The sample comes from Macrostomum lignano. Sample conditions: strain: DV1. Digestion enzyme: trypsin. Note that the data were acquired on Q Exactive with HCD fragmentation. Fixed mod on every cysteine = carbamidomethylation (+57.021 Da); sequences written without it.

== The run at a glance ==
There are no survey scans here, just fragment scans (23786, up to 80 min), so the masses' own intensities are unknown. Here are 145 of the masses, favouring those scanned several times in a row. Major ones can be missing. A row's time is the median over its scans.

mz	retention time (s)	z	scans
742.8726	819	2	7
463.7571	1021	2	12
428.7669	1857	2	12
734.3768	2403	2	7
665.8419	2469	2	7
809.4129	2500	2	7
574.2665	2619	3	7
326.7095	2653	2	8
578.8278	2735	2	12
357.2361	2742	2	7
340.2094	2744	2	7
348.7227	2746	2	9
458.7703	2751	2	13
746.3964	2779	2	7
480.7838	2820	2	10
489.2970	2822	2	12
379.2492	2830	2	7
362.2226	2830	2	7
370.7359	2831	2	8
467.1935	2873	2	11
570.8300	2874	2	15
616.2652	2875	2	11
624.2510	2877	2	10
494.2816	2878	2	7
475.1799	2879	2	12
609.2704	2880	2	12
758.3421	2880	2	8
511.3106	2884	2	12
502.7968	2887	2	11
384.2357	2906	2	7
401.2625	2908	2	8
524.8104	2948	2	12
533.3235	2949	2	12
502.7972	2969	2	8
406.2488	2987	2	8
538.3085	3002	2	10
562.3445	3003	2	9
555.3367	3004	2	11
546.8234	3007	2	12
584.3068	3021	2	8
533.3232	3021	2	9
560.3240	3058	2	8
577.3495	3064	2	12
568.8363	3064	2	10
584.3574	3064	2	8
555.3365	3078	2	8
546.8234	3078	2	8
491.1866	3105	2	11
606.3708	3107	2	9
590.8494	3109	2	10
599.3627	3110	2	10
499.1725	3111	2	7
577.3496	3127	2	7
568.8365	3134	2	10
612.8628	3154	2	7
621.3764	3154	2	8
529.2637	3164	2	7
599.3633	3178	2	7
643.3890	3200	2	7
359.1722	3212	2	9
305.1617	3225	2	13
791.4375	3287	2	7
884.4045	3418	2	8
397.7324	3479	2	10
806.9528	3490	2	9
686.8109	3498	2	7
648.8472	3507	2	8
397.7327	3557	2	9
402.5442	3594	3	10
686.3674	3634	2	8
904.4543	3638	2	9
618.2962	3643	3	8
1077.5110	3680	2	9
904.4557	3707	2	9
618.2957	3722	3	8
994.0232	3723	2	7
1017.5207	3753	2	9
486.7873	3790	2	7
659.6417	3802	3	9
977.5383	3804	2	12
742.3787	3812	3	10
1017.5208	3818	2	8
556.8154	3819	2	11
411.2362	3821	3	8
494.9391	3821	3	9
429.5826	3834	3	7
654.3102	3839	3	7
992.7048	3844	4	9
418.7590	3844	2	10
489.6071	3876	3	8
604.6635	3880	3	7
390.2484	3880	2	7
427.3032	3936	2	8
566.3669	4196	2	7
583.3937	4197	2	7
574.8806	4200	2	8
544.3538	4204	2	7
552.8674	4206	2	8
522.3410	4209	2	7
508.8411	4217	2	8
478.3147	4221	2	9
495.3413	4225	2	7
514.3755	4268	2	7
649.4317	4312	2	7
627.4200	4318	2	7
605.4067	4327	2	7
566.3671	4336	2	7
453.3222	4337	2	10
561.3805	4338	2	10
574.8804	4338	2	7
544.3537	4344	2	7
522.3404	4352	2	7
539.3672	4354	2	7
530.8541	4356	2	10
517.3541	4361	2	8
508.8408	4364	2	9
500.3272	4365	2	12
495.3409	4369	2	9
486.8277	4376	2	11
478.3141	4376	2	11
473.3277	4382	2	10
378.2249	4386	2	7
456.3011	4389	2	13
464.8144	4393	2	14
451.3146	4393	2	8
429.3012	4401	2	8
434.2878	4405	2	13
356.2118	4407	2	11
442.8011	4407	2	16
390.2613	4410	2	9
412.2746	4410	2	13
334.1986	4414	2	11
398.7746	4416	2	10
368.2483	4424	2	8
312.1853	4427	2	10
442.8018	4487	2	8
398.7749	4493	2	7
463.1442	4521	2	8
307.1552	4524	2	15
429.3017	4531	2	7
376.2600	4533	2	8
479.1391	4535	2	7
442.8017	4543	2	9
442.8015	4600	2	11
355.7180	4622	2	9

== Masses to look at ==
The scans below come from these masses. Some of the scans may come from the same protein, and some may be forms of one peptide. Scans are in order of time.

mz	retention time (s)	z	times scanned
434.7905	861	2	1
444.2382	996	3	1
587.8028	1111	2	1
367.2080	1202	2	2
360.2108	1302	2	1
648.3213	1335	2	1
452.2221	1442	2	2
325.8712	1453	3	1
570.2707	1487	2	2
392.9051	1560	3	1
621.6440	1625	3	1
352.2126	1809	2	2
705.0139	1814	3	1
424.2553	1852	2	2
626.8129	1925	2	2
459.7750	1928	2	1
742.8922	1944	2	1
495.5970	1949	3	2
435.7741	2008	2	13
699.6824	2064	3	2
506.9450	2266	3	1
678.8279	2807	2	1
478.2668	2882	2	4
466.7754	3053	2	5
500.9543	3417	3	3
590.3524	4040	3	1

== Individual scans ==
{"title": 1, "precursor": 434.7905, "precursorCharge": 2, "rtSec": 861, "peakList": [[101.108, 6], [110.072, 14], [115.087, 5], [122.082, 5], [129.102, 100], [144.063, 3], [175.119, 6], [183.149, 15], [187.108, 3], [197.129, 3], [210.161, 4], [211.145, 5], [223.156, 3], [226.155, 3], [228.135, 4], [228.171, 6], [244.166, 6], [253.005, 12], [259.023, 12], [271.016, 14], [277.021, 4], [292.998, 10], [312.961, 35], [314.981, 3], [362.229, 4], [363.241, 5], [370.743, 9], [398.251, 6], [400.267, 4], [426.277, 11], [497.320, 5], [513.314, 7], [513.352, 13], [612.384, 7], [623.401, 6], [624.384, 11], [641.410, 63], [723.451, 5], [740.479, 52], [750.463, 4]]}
Explained peaks: a1 at 101.108, y1-H2O at 129.102, b2-H2O at 210.161, b2-NH3 at 211.145, b4-H2O++ at 226.155, int VQ at 228.135, b2 at 228.171, y2 at 244.166, y6-NH3++ at 362.229, y6++ at 370.743, int QLR at 398.251, y3 at 400.267, parent-NH3++ at 426.277, int VQLR at 497.320, y4 at 513.352, y5-NH3 at 624.384, y5 at 641.410, y6-NH3 at 723.451, y6 at 740.479
Candidate: KVQLRPK
Conf.: confident, 99%
Protein: Large ribosomal subunit protein eL6 (BOX15_Mlig004575g4, A0A267FNM9)

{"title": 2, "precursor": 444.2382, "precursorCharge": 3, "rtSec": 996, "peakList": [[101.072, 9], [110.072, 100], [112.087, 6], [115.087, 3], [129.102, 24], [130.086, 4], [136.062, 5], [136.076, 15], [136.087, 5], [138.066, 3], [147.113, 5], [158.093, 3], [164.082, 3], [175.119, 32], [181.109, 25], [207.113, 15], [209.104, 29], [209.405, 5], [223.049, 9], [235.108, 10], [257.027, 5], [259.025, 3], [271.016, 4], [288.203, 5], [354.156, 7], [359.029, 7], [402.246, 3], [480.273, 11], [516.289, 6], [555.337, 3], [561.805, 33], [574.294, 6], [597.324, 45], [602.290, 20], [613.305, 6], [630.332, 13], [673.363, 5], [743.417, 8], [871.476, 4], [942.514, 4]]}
Explained peaks: immonium Q at 101.072, immonium H at 110.072, immonium R-NH3 at 112.087, immonium Y at 136.076, y1-NH3 at 158.093, y1 at 175.119, a2 at 181.109, int AY-CO at 207.113, b2 at 209.104, int AY at 235.108, b3-H2O at 354.156, y8++ at 480.273, y4-NH3 at 555.337, y9++ at 561.805, y10++ at 597.324, y6-NH3 at 743.417, y7-NH3 at 871.476, y8-NH3 at 942.514
Candidate: HAYAQSTQIRR
Conf.: fairly confident, 90%
Protein: 40S ribosomal protein S3a (BOX15_Mlig032962g1, A0A267GAM0)

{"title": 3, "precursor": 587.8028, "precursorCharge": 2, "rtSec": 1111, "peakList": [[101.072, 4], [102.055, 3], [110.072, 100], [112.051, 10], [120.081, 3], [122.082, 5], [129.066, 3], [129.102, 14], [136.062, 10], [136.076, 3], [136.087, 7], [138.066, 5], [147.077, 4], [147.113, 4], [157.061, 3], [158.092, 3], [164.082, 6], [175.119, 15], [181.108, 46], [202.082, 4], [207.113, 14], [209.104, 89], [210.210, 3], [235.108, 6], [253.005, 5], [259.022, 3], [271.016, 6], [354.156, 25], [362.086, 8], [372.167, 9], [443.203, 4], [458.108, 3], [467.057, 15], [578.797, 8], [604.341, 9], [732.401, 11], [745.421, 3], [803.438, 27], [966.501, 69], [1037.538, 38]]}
Explained peaks: immonium Q at 101.072, immonium H at 110.072, immonium Y at 136.076, y1-NH3 at 158.092, y1 at 175.119, a2 at 181.108, int AY-CO at 207.113, b2 at 209.104, int AY at 235.108, b3-H2O at 354.156, b3 at 372.167, b4 at 443.203, parent-H2O++ at 578.797, y5 at 604.341, y6 at 732.401, y7 at 803.438, y8 at 966.501, y9 at 1037.538
Candidate: HAYAQSTQIR
Conf.: confident, 99%
Protein: 40S ribosomal protein S3a (BOX15_Mlig032962g1, A0A267GAM0)

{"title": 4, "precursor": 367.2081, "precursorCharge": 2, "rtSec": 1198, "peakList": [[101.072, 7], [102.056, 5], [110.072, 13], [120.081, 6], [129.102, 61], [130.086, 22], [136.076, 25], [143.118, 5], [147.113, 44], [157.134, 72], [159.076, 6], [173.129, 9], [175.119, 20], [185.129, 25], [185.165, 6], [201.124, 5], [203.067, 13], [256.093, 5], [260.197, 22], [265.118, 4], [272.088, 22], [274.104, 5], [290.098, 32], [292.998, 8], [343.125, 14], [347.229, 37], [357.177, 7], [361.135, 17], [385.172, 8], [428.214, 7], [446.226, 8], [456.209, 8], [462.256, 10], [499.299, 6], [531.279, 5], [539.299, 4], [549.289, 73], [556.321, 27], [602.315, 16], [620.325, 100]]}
Explained peaks: y1-H2O at 129.102, y1-NH3 at 130.086, y1 at 147.113, a2 at 157.134, int AS at 159.076, int SL-CO at 173.129, b2 at 185.129, int SL at 201.124, int SD at 203.067, int ASD-H2O at 256.093, y2 at 260.197, int SDS-H2O at 272.088, int ASD at 274.104, int SDS at 290.098, y3 at 347.229, int ASDS at 361.135, b5-H2O at 456.209, y4 at 462.256, y5-H2O at 531.279, y5 at 549.289, y6-H2O at 602.315, y6 at 620.325
Candidate: LASDSLK
Conf.: confident, 99%
Protein: 40S ribosomal protein S3a (BOX15_Mlig032962g1, A0A267GAM0)

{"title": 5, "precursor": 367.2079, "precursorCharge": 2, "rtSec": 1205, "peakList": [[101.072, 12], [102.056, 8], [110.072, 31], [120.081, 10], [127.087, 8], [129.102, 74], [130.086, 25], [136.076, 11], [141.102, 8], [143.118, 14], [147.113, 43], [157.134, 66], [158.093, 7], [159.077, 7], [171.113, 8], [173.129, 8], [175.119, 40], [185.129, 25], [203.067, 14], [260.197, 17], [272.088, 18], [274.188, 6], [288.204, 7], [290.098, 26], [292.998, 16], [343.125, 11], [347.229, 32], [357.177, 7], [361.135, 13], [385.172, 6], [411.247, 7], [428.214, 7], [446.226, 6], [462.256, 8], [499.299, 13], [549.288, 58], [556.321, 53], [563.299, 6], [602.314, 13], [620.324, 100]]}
The same precursor as scan 4 and at about the same time. The peaks in common include scan 4's b2, y1, y2, y3, y4, y5 and y6.
Explained peaks: y1-H2O at 129.102, y1-NH3 at 130.086, y1 at 147.113, a2 at 157.134, int AS at 159.077, b2 at 185.129, int SD at 203.067, y2 at 260.197, int SDS-H2O at 272.088, int SDS at 290.098, y3 at 347.229, int ASDS at 361.135, y4 at 462.256, y5 at 549.288, y6-H2O at 602.314, y6 at 620.324
Candidate: LASDSLK
Conf.: confident, 99%
Protein: 40S ribosomal protein S3a (BOX15_Mlig032962g1, A0A267GAM0)

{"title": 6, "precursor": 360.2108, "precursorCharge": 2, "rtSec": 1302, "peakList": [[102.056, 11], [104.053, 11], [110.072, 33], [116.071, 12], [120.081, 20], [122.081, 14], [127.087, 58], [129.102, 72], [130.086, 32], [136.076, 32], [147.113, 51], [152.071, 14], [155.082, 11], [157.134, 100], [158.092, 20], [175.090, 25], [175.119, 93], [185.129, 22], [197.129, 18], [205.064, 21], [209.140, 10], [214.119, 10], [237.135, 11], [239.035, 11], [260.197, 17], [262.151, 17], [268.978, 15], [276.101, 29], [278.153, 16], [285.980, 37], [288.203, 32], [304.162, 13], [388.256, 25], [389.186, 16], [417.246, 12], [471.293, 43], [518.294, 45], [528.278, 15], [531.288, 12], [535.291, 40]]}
Explained peaks: immonium M at 104.053, y1-H2O at 129.102, y1-NH3 at 130.086, y1 at 147.113, a2 at 157.134, b2 at 185.129, y2 at 260.197, int M(ox)GA at 276.101, y4 at 388.256, b4 at 389.186, y5-CH4SO at 471.293, y5 at 535.291
Candidate: ALM(ox)GAIK
Conf.: confident, 99%
Protein: Large ribosomal subunit protein eL6 (BOX15_Mlig004575g4, A0A267FNM9)

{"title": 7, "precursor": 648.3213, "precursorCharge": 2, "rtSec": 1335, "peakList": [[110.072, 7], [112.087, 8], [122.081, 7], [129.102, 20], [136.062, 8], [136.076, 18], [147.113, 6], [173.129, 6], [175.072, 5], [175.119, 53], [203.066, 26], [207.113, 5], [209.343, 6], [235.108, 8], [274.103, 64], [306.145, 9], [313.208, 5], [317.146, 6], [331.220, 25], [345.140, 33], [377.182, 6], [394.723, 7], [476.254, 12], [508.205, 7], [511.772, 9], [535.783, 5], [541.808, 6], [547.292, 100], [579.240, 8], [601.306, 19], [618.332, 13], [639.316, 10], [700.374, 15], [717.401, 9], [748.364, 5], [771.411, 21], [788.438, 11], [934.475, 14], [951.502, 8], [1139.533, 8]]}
Explained peaks: immonium R-NH3 at 112.087, immonium Y at 136.076, a2 at 175.072, y1 at 175.119, b2 at 203.066, int AY-CO at 207.113, int AY at 235.108, b3 at 274.103, int AAY at 306.145, y2-H2O at 313.208, a4 at 317.146, y2 at 331.220, b4 at 345.140, int AAYA at 377.182, y7++ at 394.723, y8++ at 476.254, b5 at 508.205, y9++ at 511.772, y10++ at 547.292, b6 at 579.240, y5-NH3 at 601.306, y5 at 618.332, parent-H2O++ at 639.316, y6-NH3 at 700.374, y6 at 717.401, y7-NH3 at 771.411, y7 at 788.438, y8-NH3 at 934.475, y8 at 951.502
Candidate: SDAAYAVSAERR
Conf.: confident, 99%
Protein: Large ribosomal subunit protein eL6 (BOX15_Mlig004575g4, A0A267FNM9)

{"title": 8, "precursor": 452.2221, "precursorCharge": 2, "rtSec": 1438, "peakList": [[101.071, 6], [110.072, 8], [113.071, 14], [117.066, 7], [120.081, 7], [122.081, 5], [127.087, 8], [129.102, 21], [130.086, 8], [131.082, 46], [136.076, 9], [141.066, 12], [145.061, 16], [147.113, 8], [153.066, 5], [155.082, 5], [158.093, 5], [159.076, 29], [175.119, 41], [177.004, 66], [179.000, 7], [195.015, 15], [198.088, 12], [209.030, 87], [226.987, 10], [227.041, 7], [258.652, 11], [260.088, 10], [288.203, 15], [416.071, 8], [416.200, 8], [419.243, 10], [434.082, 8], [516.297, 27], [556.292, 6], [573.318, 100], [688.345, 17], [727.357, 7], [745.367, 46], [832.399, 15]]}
Explained peaks: int SG-CO at 117.066, int GP-CO at 127.087, a2 at 131.082, b2-H2O at 141.066, int SG at 145.061, int GP at 155.082, y1-NH3 at 158.093, b2 at 159.076, y1 at 175.119, b3-H2O at 198.088, y4++ at 258.652, int SGD at 260.088, y2 at 288.203, y3 at 419.243, y4 at 516.297, y5-NH3 at 556.292, y5 at 573.318, y6 at 688.345, y7-H2O at 727.357, y7 at 745.367, y8 at 832.399
Candidate: ASGDGPMLR
Conf.: confident, 99%
Protein: Large ribosomal subunit protein eL6 (BOX15_Mlig004575g4, A0A267FNM9)

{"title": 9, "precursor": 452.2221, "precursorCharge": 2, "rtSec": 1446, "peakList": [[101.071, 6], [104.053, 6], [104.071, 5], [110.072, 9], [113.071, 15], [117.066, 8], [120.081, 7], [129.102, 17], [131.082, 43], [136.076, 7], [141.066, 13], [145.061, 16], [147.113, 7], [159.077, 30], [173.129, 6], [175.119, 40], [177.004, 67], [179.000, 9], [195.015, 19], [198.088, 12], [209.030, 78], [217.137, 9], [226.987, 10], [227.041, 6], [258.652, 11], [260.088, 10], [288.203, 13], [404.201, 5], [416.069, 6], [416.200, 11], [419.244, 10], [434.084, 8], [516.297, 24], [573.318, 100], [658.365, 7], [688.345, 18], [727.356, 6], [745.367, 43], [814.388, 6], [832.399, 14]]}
The same precursor as scan 8 and at about the same time. Recurring here: that scan's y2, y3, y4, y4++, y5, y6, y7 and y8.
Explained peaks: immonium M at 104.053, int SG-CO at 117.066, a2 at 131.082, b2-H2O at 141.066, int SG at 145.061, b2 at 159.077, y1 at 175.119, b3-H2O at 198.088, y4++ at 258.652, int SGD at 260.088, y2 at 288.203, y3 at 419.244, y4 at 516.297, y5 at 573.318, y6 at 688.345, y7-H2O at 727.356, y7 at 745.367, y8-H2O at 814.388, y8 at 832.399
Candidate: ASGDGPMLR
Conf.: confident, 99%
Protein: Large ribosomal subunit protein eL6 (BOX15_Mlig004575g4, A0A267FNM9)

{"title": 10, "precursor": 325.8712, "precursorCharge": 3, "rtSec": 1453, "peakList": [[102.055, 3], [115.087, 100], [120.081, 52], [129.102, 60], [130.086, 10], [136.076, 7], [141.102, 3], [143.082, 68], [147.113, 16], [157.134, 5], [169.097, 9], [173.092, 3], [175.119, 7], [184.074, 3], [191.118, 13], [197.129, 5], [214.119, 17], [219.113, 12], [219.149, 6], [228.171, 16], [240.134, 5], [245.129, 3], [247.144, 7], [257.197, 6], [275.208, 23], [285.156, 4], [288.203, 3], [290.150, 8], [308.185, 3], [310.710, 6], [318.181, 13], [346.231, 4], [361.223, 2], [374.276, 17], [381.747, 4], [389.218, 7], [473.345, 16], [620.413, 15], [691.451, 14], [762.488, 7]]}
Explained peaks: a2 at 115.087, immonium F at 120.081, y1-H2O at 129.102, y1-NH3 at 130.086, b2 at 143.082, y1 at 147.113, int AF-CO at 191.118, b3 at 214.119, int AF at 219.113, int FV-CO at 219.149, int VK at 228.171, int FV at 247.144, y2-H2O at 257.197, y2 at 275.208, b4 at 285.156, int AAF at 290.150, y5++ at 310.710, int AFV at 318.181, y6++ at 346.231, y3 at 374.276, y7++ at 381.747, int AAFV at 389.218, y4 at 473.345, y5 at 620.413, y6 at 691.451, y7 at 762.488
Candidate: AAAAAFVVKK
Conf.: confident, 99%
Protein: Large ribosomal subunit protein eL6 (BOX15_Mlig004575g4, A0A267FNM9)

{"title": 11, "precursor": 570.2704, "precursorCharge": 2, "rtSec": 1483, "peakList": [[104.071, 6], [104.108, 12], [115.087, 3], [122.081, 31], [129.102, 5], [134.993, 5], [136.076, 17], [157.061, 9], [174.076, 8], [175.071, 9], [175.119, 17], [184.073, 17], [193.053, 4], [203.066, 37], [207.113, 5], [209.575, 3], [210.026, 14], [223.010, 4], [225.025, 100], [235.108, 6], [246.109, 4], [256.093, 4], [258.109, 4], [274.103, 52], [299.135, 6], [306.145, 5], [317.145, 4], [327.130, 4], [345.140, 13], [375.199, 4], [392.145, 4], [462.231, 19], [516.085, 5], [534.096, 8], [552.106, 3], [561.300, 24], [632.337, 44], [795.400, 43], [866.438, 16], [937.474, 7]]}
Compared with scan 7, this peptide measures about 156.10 Da lighter. The peaks in common include that scan's b2, b3, b4 and y1. Shifted by that mass: scan 7's y5 to 462.231 (y4 here), y6 to 561.300 (y5 here), y7 to 632.337 (y6 here), y8 to 795.400 (y7 here).
Explained peaks: immonium Y at 136.076, a2 at 175.071, y1 at 175.119, b2 at 203.066, int AY-CO at 207.113, int AY at 235.108, a3 at 246.109, b3-H2O at 256.093, int DAA at 258.109, b3 at 274.103, int AAY at 306.145, a4 at 317.145, b4-H2O at 327.130, b4 at 345.140, y3 at 375.199, y4 at 462.231, y5 at 561.300, y6 at 632.337, y7 at 795.400, y8 at 866.438, y9 at 937.474
Candidate: SDAAYAVSAER
Conf.: confident, 99%
Protein: Large ribosomal subunit protein eL6 (BOX15_Mlig004575g4, A0A267FNM9)

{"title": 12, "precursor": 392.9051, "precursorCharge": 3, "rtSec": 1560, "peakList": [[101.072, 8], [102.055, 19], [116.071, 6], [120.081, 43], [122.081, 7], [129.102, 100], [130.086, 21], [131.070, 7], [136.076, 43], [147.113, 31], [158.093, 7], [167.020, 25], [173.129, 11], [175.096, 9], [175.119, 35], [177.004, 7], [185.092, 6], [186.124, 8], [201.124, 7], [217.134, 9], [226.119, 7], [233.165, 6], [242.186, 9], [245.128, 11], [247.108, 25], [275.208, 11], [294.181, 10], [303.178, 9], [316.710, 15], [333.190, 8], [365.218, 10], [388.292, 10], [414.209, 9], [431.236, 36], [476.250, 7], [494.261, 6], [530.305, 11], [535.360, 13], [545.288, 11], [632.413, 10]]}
Explained peaks: immonium F at 120.081, y1-H2O at 129.102, y1-NH3 at 130.086, y1 at 147.113, y2 at 275.208, y5++ at 316.710, y6-H2O++ at 365.218, y3 at 388.292, y4 at 535.360, b5 at 545.288, y5 at 632.413
Candidate: KTTVDPFLKK
Conf.: confident, 99%
Protein: 40S ribosomal protein S3a (BOX15_Mlig032962g1, A0A267GAM0)

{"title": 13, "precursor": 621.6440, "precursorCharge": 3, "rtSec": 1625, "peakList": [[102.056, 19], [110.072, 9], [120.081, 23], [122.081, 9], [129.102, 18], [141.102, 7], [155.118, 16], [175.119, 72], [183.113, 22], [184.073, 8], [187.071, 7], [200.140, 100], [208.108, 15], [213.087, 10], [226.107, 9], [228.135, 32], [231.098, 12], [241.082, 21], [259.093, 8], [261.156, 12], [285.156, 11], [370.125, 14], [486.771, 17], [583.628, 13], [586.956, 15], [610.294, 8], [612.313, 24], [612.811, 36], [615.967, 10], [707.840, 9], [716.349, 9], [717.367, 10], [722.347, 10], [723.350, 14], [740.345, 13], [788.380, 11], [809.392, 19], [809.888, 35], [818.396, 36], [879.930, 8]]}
Explained peaks: immonium E at 102.056, immonium F at 120.081, y1 at 175.119, a2 at 200.140, b2 at 228.135, int EE-CO at 231.098, int EE-H2O at 241.082, int EE at 259.093, b3 at 285.156, y7++ at 486.771, y14+++ at 583.628, parent-NH3+++ at 615.967, y11-NH3++ at 707.840, y11++ at 716.349, y13-H2O++ at 809.392, y13-NH3++ at 809.888, y13++ at 818.396
Candidate: NLGFSQEDREENIRR
Conf.: leaning, 80%
Protein: Uncharacterized protein (BOX15_Mlig000002g2, A0A267ESJ0), if the peptide is right

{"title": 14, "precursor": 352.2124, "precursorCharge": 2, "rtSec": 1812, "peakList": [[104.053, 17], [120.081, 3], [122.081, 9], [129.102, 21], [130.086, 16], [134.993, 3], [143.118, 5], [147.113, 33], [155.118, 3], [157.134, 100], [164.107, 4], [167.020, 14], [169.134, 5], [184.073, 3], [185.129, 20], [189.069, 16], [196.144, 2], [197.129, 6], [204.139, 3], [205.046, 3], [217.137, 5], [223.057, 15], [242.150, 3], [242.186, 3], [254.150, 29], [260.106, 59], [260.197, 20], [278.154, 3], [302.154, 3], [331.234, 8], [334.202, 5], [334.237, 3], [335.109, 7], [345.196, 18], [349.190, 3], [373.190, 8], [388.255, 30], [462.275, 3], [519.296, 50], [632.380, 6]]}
Relative to scan 6, this peptide measures about 16.00 Da lighter. The peaks in common include that scan's b2, y1, y2 and y4. Moved by the same mass: scan 6's b4 to 373.190, y5 to 519.296.
Explained peaks: immonium M at 104.053, y1-H2O at 129.102, y1-NH3 at 130.086, y1 at 147.113, a2 at 157.134, b2 at 185.129, int MG at 189.069, int GAI at 242.150, y2-H2O at 242.186, int MGA at 260.106, y2 at 260.197, int LMG at 302.154, y3 at 331.234, a4 at 345.196, b4 at 373.190, y4 at 388.255, y5 at 519.296, y6 at 632.380
Candidate: ALMGAIK
Conf.: confident, 99%
Protein: Large ribosomal subunit protein eL6 (BOX15_Mlig004575g4, A0A267FNM9)

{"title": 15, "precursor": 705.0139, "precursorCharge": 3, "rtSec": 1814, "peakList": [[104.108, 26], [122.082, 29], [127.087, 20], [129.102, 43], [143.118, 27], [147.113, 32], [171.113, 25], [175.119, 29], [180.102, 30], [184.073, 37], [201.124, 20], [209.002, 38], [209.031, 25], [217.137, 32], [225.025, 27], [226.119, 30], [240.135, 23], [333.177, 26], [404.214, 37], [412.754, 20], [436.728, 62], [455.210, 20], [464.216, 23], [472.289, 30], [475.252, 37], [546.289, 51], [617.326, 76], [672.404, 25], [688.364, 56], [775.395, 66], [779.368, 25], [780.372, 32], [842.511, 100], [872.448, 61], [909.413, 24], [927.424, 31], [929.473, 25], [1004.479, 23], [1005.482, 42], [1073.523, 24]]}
Explained peaks: y1-H2O at 129.102, int LG-CO at 143.118, y1 at 147.113, int LG at 171.113, y3 at 333.177, y4 at 404.214, y10++ at 436.728, b8-H2O++ at 455.210, b8++ at 464.216, y5 at 475.252, y6 at 546.289, y7 at 617.326, y8 at 688.364, y9 at 775.395, y10 at 872.448, b8-H2O at 909.413, b8 at 927.424, y11 at 929.473, y13 at 1073.523
Candidate: IM(ox)ELHGETLGSGPSAAAAAGEK
Conf.: confident, 98%
Protein: 40S ribosomal protein S3a (BOX15_Mlig032962g1, A0A267GAM0)

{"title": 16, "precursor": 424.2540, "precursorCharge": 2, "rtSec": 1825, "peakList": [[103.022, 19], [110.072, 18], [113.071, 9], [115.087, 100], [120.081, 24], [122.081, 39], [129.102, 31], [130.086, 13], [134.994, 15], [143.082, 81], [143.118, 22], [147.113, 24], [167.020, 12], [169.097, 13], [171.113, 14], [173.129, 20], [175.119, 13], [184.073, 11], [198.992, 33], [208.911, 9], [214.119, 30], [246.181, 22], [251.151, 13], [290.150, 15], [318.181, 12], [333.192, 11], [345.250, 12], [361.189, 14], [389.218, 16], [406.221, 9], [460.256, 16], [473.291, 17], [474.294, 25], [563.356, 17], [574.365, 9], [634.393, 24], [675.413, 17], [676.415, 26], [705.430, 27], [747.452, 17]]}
Compared with scan 10, this peptide measures about 128.10 Da lighter. Recurring here: scan 10's b2, b3 and y1. Moved by the same mass: scan 10's y3 to 246.181 (y2 here), y4 to 345.250 (y3 here), y6 to 563.356 (y5 here), y7 to 634.393 (y6 here).
Explained peaks: a2 at 115.087, immonium F at 120.081, y1-H2O at 129.102, y1-NH3 at 130.086, b2 at 143.082, y1 at 147.113, b3 at 214.119, y2 at 246.181, int AAF at 290.150, int AFV at 318.181, y3 at 345.250, int AAAF at 361.189, int AAFV at 389.218, y5 at 563.356, y6 at 634.393, y7 at 705.430
Candidate: AAAAAFVVK
Conf.: fairly confident, 90%
Protein: Large ribosomal subunit protein eL6 (BOX15_Mlig004575g4, A0A267FNM9)

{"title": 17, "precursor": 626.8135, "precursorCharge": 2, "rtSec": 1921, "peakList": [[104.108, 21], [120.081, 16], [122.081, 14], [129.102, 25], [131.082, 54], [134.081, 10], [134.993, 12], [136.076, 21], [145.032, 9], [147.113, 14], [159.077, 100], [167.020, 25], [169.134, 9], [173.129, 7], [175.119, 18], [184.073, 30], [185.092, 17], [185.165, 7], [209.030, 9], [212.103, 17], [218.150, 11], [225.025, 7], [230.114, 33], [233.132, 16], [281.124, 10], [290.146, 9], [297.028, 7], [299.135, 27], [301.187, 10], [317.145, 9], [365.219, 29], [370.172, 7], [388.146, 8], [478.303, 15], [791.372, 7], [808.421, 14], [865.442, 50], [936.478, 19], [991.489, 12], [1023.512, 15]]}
Explained peaks: immonium F at 120.081, y1-H2O at 129.102, a2 at 131.082, y1 at 147.113, b2 at 159.077, b3-H2O at 212.103, y2 at 218.150, b3 at 230.114, b4-H2O at 299.135, b4 at 317.145, y3 at 365.219, b5-H2O at 370.172, y4 at 478.303, y8 at 808.421, y9 at 865.442, y10 at 936.478, y11 at 1023.512
Candidate: SAASAGGSADIFAK
Conf.: confident, 99%
Protein: Large ribosomal subunit protein eL6 (BOX15_Mlig004575g4, A0A267FNM9)

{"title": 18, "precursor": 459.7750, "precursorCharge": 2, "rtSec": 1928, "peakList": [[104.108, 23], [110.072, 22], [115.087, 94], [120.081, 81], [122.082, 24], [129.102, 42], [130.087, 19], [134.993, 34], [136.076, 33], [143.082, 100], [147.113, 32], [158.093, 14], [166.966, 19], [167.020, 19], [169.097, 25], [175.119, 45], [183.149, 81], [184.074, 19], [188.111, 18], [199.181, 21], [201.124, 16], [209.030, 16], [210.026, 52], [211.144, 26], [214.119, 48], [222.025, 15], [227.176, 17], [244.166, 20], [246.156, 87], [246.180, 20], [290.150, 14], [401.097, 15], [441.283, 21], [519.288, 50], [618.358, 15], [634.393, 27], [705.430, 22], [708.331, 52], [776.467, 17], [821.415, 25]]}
Compared with scan 16, the neutral mass is about 71.04 Da heavier. Recurring here: that scan's b2, b3, y1, y2, y6 and y7.
Explained peaks: a2 at 115.087, immonium F at 120.081, y1-H2O at 129.102, y1-NH3 at 130.087, b2 at 143.082, y1 at 147.113, b3 at 214.119, y2 at 246.180, int AAF at 290.150, y6 at 634.393, y7 at 705.430, y8 at 776.467
Candidate: AAAAAAFVVK
Conf.: confident, 99%
Protein: Large ribosomal subunit protein eL6 (BOX15_Mlig004575g4, A0A267FNM9)

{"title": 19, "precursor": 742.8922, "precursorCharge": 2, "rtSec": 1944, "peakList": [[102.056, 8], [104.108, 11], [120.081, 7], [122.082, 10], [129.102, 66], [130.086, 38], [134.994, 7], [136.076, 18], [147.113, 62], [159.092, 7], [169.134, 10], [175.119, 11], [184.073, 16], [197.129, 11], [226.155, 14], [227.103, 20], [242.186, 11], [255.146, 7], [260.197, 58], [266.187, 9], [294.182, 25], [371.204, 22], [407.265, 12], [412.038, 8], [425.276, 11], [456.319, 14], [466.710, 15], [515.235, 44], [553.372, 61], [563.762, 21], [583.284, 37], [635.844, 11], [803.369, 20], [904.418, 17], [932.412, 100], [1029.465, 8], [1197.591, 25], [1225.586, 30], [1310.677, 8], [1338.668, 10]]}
Explained peaks: immonium E at 102.056, y1-H2O at 129.102, y1-NH3 at 130.086, immonium Y at 136.076, y1 at 147.113, int PV-CO at 169.134, int PV at 197.129, int EP at 227.103, y2-H2O at 242.186, y2 at 260.197, int PPV at 294.182, b3 at 371.204, int PPVL at 407.265, y4 at 456.319, b8++ at 466.710, b9++ at 515.235, y5 at 553.372, b10++ at 563.762, b5 at 583.284, y11++ at 635.844, b7 at 803.369, a8 at 904.418, b8 at 932.412, b9 at 1029.465, a11 at 1197.591, b11 at 1225.586, a12 at 1310.677, b12 at 1338.668
Candidate: VDRPDGYEPPVLK
Conf.: confident, 99%
Protein: 40S ribosomal protein S3a (BOX15_Mlig032962g1, A0A267GAM0)

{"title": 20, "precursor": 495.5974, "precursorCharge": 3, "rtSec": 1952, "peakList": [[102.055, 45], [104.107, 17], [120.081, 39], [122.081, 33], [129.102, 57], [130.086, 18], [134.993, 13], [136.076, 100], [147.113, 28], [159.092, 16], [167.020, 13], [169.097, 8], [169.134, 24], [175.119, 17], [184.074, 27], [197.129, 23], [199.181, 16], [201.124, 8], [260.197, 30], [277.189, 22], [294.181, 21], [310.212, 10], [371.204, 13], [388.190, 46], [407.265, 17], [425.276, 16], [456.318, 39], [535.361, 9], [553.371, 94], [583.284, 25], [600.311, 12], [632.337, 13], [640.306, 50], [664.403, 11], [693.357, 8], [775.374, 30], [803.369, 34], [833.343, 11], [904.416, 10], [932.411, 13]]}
The same neutral mass as scan 19, at another charge and at about the same time. Shared peaks include that scan's b3, b5, b7, b8, y1, y2, y4 and y5.
Explained peaks: immonium E at 102.055, y1-H2O at 129.102, y1-NH3 at 130.086, immonium Y at 136.076, y1 at 147.113, int PV-CO at 169.134, int PV at 197.129, y2 at 260.197, y5++ at 277.189, int PPV at 294.181, int PVL at 310.212, b3 at 371.204, int PPVL at 407.265, y4 at 456.318, y5 at 553.371, b5 at 583.284, b6 at 640.306, y6-H2O at 664.403, y12++ at 693.357, a7 at 775.374, b7 at 803.369, a8 at 904.416, b8 at 932.411
Candidate: VDRPDGYEPPVLK
Conf.: confident, 99%
Protein: 40S ribosomal protein S3a (BOX15_Mlig032962g1, A0A267GAM0)

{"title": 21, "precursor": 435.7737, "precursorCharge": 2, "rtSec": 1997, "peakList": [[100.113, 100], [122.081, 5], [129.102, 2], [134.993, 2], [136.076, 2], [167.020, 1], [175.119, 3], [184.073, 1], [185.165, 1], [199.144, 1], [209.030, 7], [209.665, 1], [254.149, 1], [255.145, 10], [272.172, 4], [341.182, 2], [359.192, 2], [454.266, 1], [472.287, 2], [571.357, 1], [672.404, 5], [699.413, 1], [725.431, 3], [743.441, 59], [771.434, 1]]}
Explained peaks: no ion series assigned
Candidate: not identified

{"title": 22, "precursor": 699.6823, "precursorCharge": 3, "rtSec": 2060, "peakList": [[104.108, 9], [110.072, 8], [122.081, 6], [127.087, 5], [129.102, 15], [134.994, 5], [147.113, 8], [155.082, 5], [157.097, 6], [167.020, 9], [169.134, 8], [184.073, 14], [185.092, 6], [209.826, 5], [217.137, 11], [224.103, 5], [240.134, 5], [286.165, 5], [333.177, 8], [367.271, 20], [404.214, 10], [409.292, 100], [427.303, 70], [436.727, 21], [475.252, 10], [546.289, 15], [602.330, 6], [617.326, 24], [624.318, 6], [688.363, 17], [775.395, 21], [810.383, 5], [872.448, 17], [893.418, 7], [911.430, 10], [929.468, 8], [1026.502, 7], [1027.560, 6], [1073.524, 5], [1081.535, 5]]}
Compared with scan 15, the neutral mass is about 15.99 Da lighter. Shared peaks include that scan's y6, y7, y8, y9, y10, y10++, y11 and y13. Shifted by that mass: scan 15's b8 to 911.430.
Explained peaks: immonium H at 110.072, int GP-CO at 127.087, y1-H2O at 129.102, y1 at 147.113, int GP at 155.082, int PS-CO at 157.097, int PS at 185.092, a2 at 217.137, y3 at 333.177, y4 at 404.214, y10++ at 436.727, y5 at 475.252, y6 at 546.289, y7 at 617.326, b5 at 624.318, y8 at 688.363, y9 at 775.395, b7 at 810.383, y10 at 872.448, b8-H2O at 893.418, b8 at 911.430, y11 at 929.468, y13 at 1073.524, b10 at 1081.535
Candidate: IMELHGETLGSGPSAAAAAGEK
Conf.: confident, 99%
Protein: 40S ribosomal protein S3a (BOX15_Mlig032962g1, A0A267GAM0)

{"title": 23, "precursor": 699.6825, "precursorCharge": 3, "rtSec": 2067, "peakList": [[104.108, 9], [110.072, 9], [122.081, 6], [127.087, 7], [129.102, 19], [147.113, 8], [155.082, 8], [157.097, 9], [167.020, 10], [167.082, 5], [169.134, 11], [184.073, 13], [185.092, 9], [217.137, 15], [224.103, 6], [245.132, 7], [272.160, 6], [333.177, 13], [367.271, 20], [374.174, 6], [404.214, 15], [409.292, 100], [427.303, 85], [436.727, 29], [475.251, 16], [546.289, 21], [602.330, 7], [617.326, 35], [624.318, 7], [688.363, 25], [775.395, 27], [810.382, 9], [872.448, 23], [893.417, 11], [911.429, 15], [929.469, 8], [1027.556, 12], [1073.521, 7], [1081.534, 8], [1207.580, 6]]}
Same precursor as scan 22 and at about the same time. Shared peaks include that scan's y6, y7, y8, y9, y10, y10++, y11 and y13.
Explained peaks: immonium H at 110.072, int GP-CO at 127.087, y1-H2O at 129.102, y1 at 147.113, int GP at 155.082, int PS-CO at 157.097, int PS-H2O at 167.082, int PS at 185.092, a2 at 217.137, b2 at 245.132, int TLG at 272.160, y3 at 333.177, b3 at 374.174, y4 at 404.214, y10++ at 436.727, y5 at 475.251, y6 at 546.289, y7 at 617.326, b5 at 624.318, y8 at 688.363, y9 at 775.395, b7 at 810.382, y10 at 872.448, b8-H2O at 893.417, b8 at 911.429, y11 at 929.469, y13 at 1073.521, b10 at 1081.534, b12-H2O at 1207.580
Candidate: IMELHGETLGSGPSAAAAAGEK
Conf.: confident, 99%
Protein: 40S ribosomal protein S3a (BOX15_Mlig032962g1, A0A267GAM0)

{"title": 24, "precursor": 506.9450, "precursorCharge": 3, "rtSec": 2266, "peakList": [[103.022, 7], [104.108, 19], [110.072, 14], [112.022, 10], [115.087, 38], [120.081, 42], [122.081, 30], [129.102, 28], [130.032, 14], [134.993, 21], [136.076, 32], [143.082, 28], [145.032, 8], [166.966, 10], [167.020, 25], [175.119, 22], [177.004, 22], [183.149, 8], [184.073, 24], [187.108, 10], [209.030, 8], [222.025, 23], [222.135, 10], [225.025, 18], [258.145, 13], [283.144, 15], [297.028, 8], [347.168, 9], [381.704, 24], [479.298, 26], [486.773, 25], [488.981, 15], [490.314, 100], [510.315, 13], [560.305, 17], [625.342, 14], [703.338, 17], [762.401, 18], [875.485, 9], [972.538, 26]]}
Explained peaks: immonium H at 110.072, a2 at 115.087, immonium F at 120.081, b2 at 143.082, y1 at 175.119, int SGI at 258.145, y6++ at 381.704, y8++ at 486.773, y4 at 510.315, y9++ at 560.305, y5 at 625.342, y6 at 762.401, y7 at 875.485, y8 at 972.538
Candidate: AASGIFPLHDVHVR
Conf.: confident, 99%
Protein: 40S ribosomal protein S3a (BOX15_Mlig032962g1, A0A267GAM0)

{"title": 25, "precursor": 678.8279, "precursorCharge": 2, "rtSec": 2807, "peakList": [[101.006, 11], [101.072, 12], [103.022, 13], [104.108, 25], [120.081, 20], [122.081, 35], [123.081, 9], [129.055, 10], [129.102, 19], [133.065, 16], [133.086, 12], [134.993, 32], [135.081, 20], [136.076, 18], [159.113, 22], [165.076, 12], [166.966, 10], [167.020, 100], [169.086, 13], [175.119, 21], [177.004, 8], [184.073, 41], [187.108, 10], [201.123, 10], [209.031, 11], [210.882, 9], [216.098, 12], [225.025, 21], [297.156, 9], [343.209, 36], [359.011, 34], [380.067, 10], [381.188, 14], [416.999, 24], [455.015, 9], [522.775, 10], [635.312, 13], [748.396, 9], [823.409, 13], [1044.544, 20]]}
Explained peaks: immonium Q at 101.072, immonium F at 120.081, a2 at 159.113, y1 at 175.119, b2 at 187.108, y3 at 343.209, y7 at 823.409
Candidate: SVSQMAFFDPAR at M+1
Conf.: tentative, 55%
Protein: Uncharacterized protein (BOX15_Mlig000002g2, A0A267ESJ0), if the peptide is right

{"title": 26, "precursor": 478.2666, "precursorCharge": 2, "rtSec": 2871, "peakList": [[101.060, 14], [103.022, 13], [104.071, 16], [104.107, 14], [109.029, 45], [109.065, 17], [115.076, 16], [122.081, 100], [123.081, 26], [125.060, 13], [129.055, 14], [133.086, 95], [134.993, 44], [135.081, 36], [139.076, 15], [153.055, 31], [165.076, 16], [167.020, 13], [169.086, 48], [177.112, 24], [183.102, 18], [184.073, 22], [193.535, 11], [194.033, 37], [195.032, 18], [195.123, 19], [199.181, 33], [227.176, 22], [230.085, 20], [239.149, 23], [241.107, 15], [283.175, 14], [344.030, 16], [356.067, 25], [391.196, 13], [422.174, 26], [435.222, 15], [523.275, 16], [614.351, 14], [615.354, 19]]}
Explained peaks: no ion series assigned
Candidate: no reliable match

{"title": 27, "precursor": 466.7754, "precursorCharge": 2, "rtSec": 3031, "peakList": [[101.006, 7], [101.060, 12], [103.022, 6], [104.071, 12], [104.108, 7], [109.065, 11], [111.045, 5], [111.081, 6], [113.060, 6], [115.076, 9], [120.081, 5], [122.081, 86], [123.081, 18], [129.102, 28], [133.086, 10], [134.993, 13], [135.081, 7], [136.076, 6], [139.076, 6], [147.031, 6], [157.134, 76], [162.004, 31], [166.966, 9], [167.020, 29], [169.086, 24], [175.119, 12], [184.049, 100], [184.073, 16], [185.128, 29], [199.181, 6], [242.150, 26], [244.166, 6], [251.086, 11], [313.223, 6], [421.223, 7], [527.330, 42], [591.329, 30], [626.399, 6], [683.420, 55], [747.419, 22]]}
Explained peaks: no ion series assigned
Candidate: not identified

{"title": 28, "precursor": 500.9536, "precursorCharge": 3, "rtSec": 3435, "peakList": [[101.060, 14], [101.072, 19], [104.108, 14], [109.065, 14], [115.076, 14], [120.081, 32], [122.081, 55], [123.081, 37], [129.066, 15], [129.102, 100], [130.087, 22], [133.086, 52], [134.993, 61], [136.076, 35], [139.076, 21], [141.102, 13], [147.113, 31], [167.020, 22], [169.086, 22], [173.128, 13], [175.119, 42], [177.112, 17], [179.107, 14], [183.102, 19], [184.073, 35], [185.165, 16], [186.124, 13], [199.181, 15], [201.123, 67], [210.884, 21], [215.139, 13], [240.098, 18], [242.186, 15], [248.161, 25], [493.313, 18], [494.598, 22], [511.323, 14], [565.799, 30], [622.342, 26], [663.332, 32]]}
Explained peaks: no ion series assigned
Candidate: no reliable match

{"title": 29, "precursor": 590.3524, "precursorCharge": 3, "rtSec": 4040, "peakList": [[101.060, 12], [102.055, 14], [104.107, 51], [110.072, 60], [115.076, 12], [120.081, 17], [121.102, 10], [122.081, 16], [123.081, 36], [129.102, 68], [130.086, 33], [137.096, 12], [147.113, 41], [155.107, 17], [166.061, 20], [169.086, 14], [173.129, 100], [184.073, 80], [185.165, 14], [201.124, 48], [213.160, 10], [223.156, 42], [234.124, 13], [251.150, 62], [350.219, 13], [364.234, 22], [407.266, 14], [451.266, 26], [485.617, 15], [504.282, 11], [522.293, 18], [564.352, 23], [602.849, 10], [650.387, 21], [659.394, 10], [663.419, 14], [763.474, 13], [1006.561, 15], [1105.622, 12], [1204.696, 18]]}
Explained peaks: immonium E at 102.055, immonium H at 110.072, immonium F at 120.081, y1-H2O at 129.102, y1-NH3 at 130.086, y1 at 147.113, a2 at 173.129, int VI-CO at 185.165, b2 at 201.124, int VI at 213.160, int IH-CO at 223.156, int IH at 251.150, int VIH at 350.219, int IHI at 364.234, y3 at 407.266, b4 at 451.266, y12+++ at 485.617, y4-H2O at 504.282, y4 at 522.293, b5 at 564.352, y10++ at 602.849, y5 at 650.387, y11++ at 659.394, b6 at 663.419, y6 at 763.474, y8 at 1006.561, y9 at 1105.622, y10 at 1204.696
Candidate: TVIHIVVNELKDFLK at M+1
Conf.: confident, 99%
Protein: dynamin GTPase (A0A1I8GRH8)

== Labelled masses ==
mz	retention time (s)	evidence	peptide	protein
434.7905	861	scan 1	KVQLRPK	Large ribosomal subunit protein eL6 (A0A267FNM9)
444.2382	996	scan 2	HAYAQSTQIRR	40S ribosomal protein S3a (A0A267GAM0)
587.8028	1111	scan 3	HAYAQSTQIR	40S ribosomal protein S3a (A0A267GAM0)
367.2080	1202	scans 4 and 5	LASDSLK	40S ribosomal protein S3a (A0A267GAM0)
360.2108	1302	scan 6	ALM(ox)GAIK	Large ribosomal subunit protein eL6 (A0A267FNM9)
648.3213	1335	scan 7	SDAAYAVSAERR	Large ribosomal subunit protein eL6 (A0A267FNM9)
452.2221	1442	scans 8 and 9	ASGDGPMLR	Large ribosomal subunit protein eL6 (A0A267FNM9)
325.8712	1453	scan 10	AAAAAFVVKK	Large ribosomal subunit protein eL6 (A0A267FNM9)
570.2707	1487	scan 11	SDAAYAVSAER	Large ribosomal subunit protein eL6 (A0A267FNM9)
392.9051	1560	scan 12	KTTVDPFLKK	40S ribosomal protein S3a (A0A267GAM0)
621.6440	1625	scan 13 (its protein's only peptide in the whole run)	NLGFSQEDREENIRR (uncertain)	Uncharacterized protein (A0A267ESJ0), if the peptide is right (rests on one peptide)
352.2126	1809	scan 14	ALMGAIK	Large ribosomal subunit protein eL6 (A0A267FNM9)
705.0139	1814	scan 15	IM(ox)ELHGETLGSGPSAAAAAGEK	40S ribosomal protein S3a (A0A267GAM0)
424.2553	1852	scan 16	AAAAAFVVK	Large ribosomal subunit protein eL6 (A0A267FNM9)
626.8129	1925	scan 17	SAASAGGSADIFAK	Large ribosomal subunit protein eL6 (A0A267FNM9)
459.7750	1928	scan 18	AAAAAAFVVK	Large ribosomal subunit protein eL6 (A0A267FNM9)
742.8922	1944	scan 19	VDRPDGYEPPVLK	40S ribosomal protein S3a (A0A267GAM0)
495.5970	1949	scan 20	VDRPDGYEPPVLK	40S ribosomal protein S3a (A0A267GAM0)
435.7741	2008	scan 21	unassigned	-
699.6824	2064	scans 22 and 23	IMELHGETLGSGPSAAAAAGEK	40S ribosomal protein S3a (A0A267GAM0)
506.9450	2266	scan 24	AASGIFPLHDVHVR	40S ribosomal protein S3a (A0A267GAM0)
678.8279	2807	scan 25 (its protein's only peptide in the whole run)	SVSQMAFFDPAR at M+1 (uncertain)	Uncharacterized protein (A0A267ESJ0), if the peptide is right (rests on one peptide)
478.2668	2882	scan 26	unassigned	-
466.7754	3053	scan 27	unassigned	-
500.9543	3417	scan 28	unassigned	-
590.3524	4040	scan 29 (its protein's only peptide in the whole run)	TVIHIVVNELKDFLK at M+1	dynamin GTPase (A0A1I8GRH8) (rests on one peptide)

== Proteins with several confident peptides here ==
- Scans 1, 6, 7, 8, 9, 10, 11, 14, 16, 17 and 18: 9 peptides of Large ribosomal subunit protein eL6 (BOX15_Mlig004575g4, A0A267FNM9). These scans cover residues 64-74, 102-108, 204-229 and 238-253 of its 273 residues.
- Scans 2, 3, 4, 5, 12, 15, 19, 20, 22, 23 and 24: 7 peptides of 40S ribosomal protein S3a (BOX15_Mlig032962g1, A0A267GAM0). These scans cover residues 18-27, 56-62, 154-164, 200-213 and 228-262 of its 264 residues.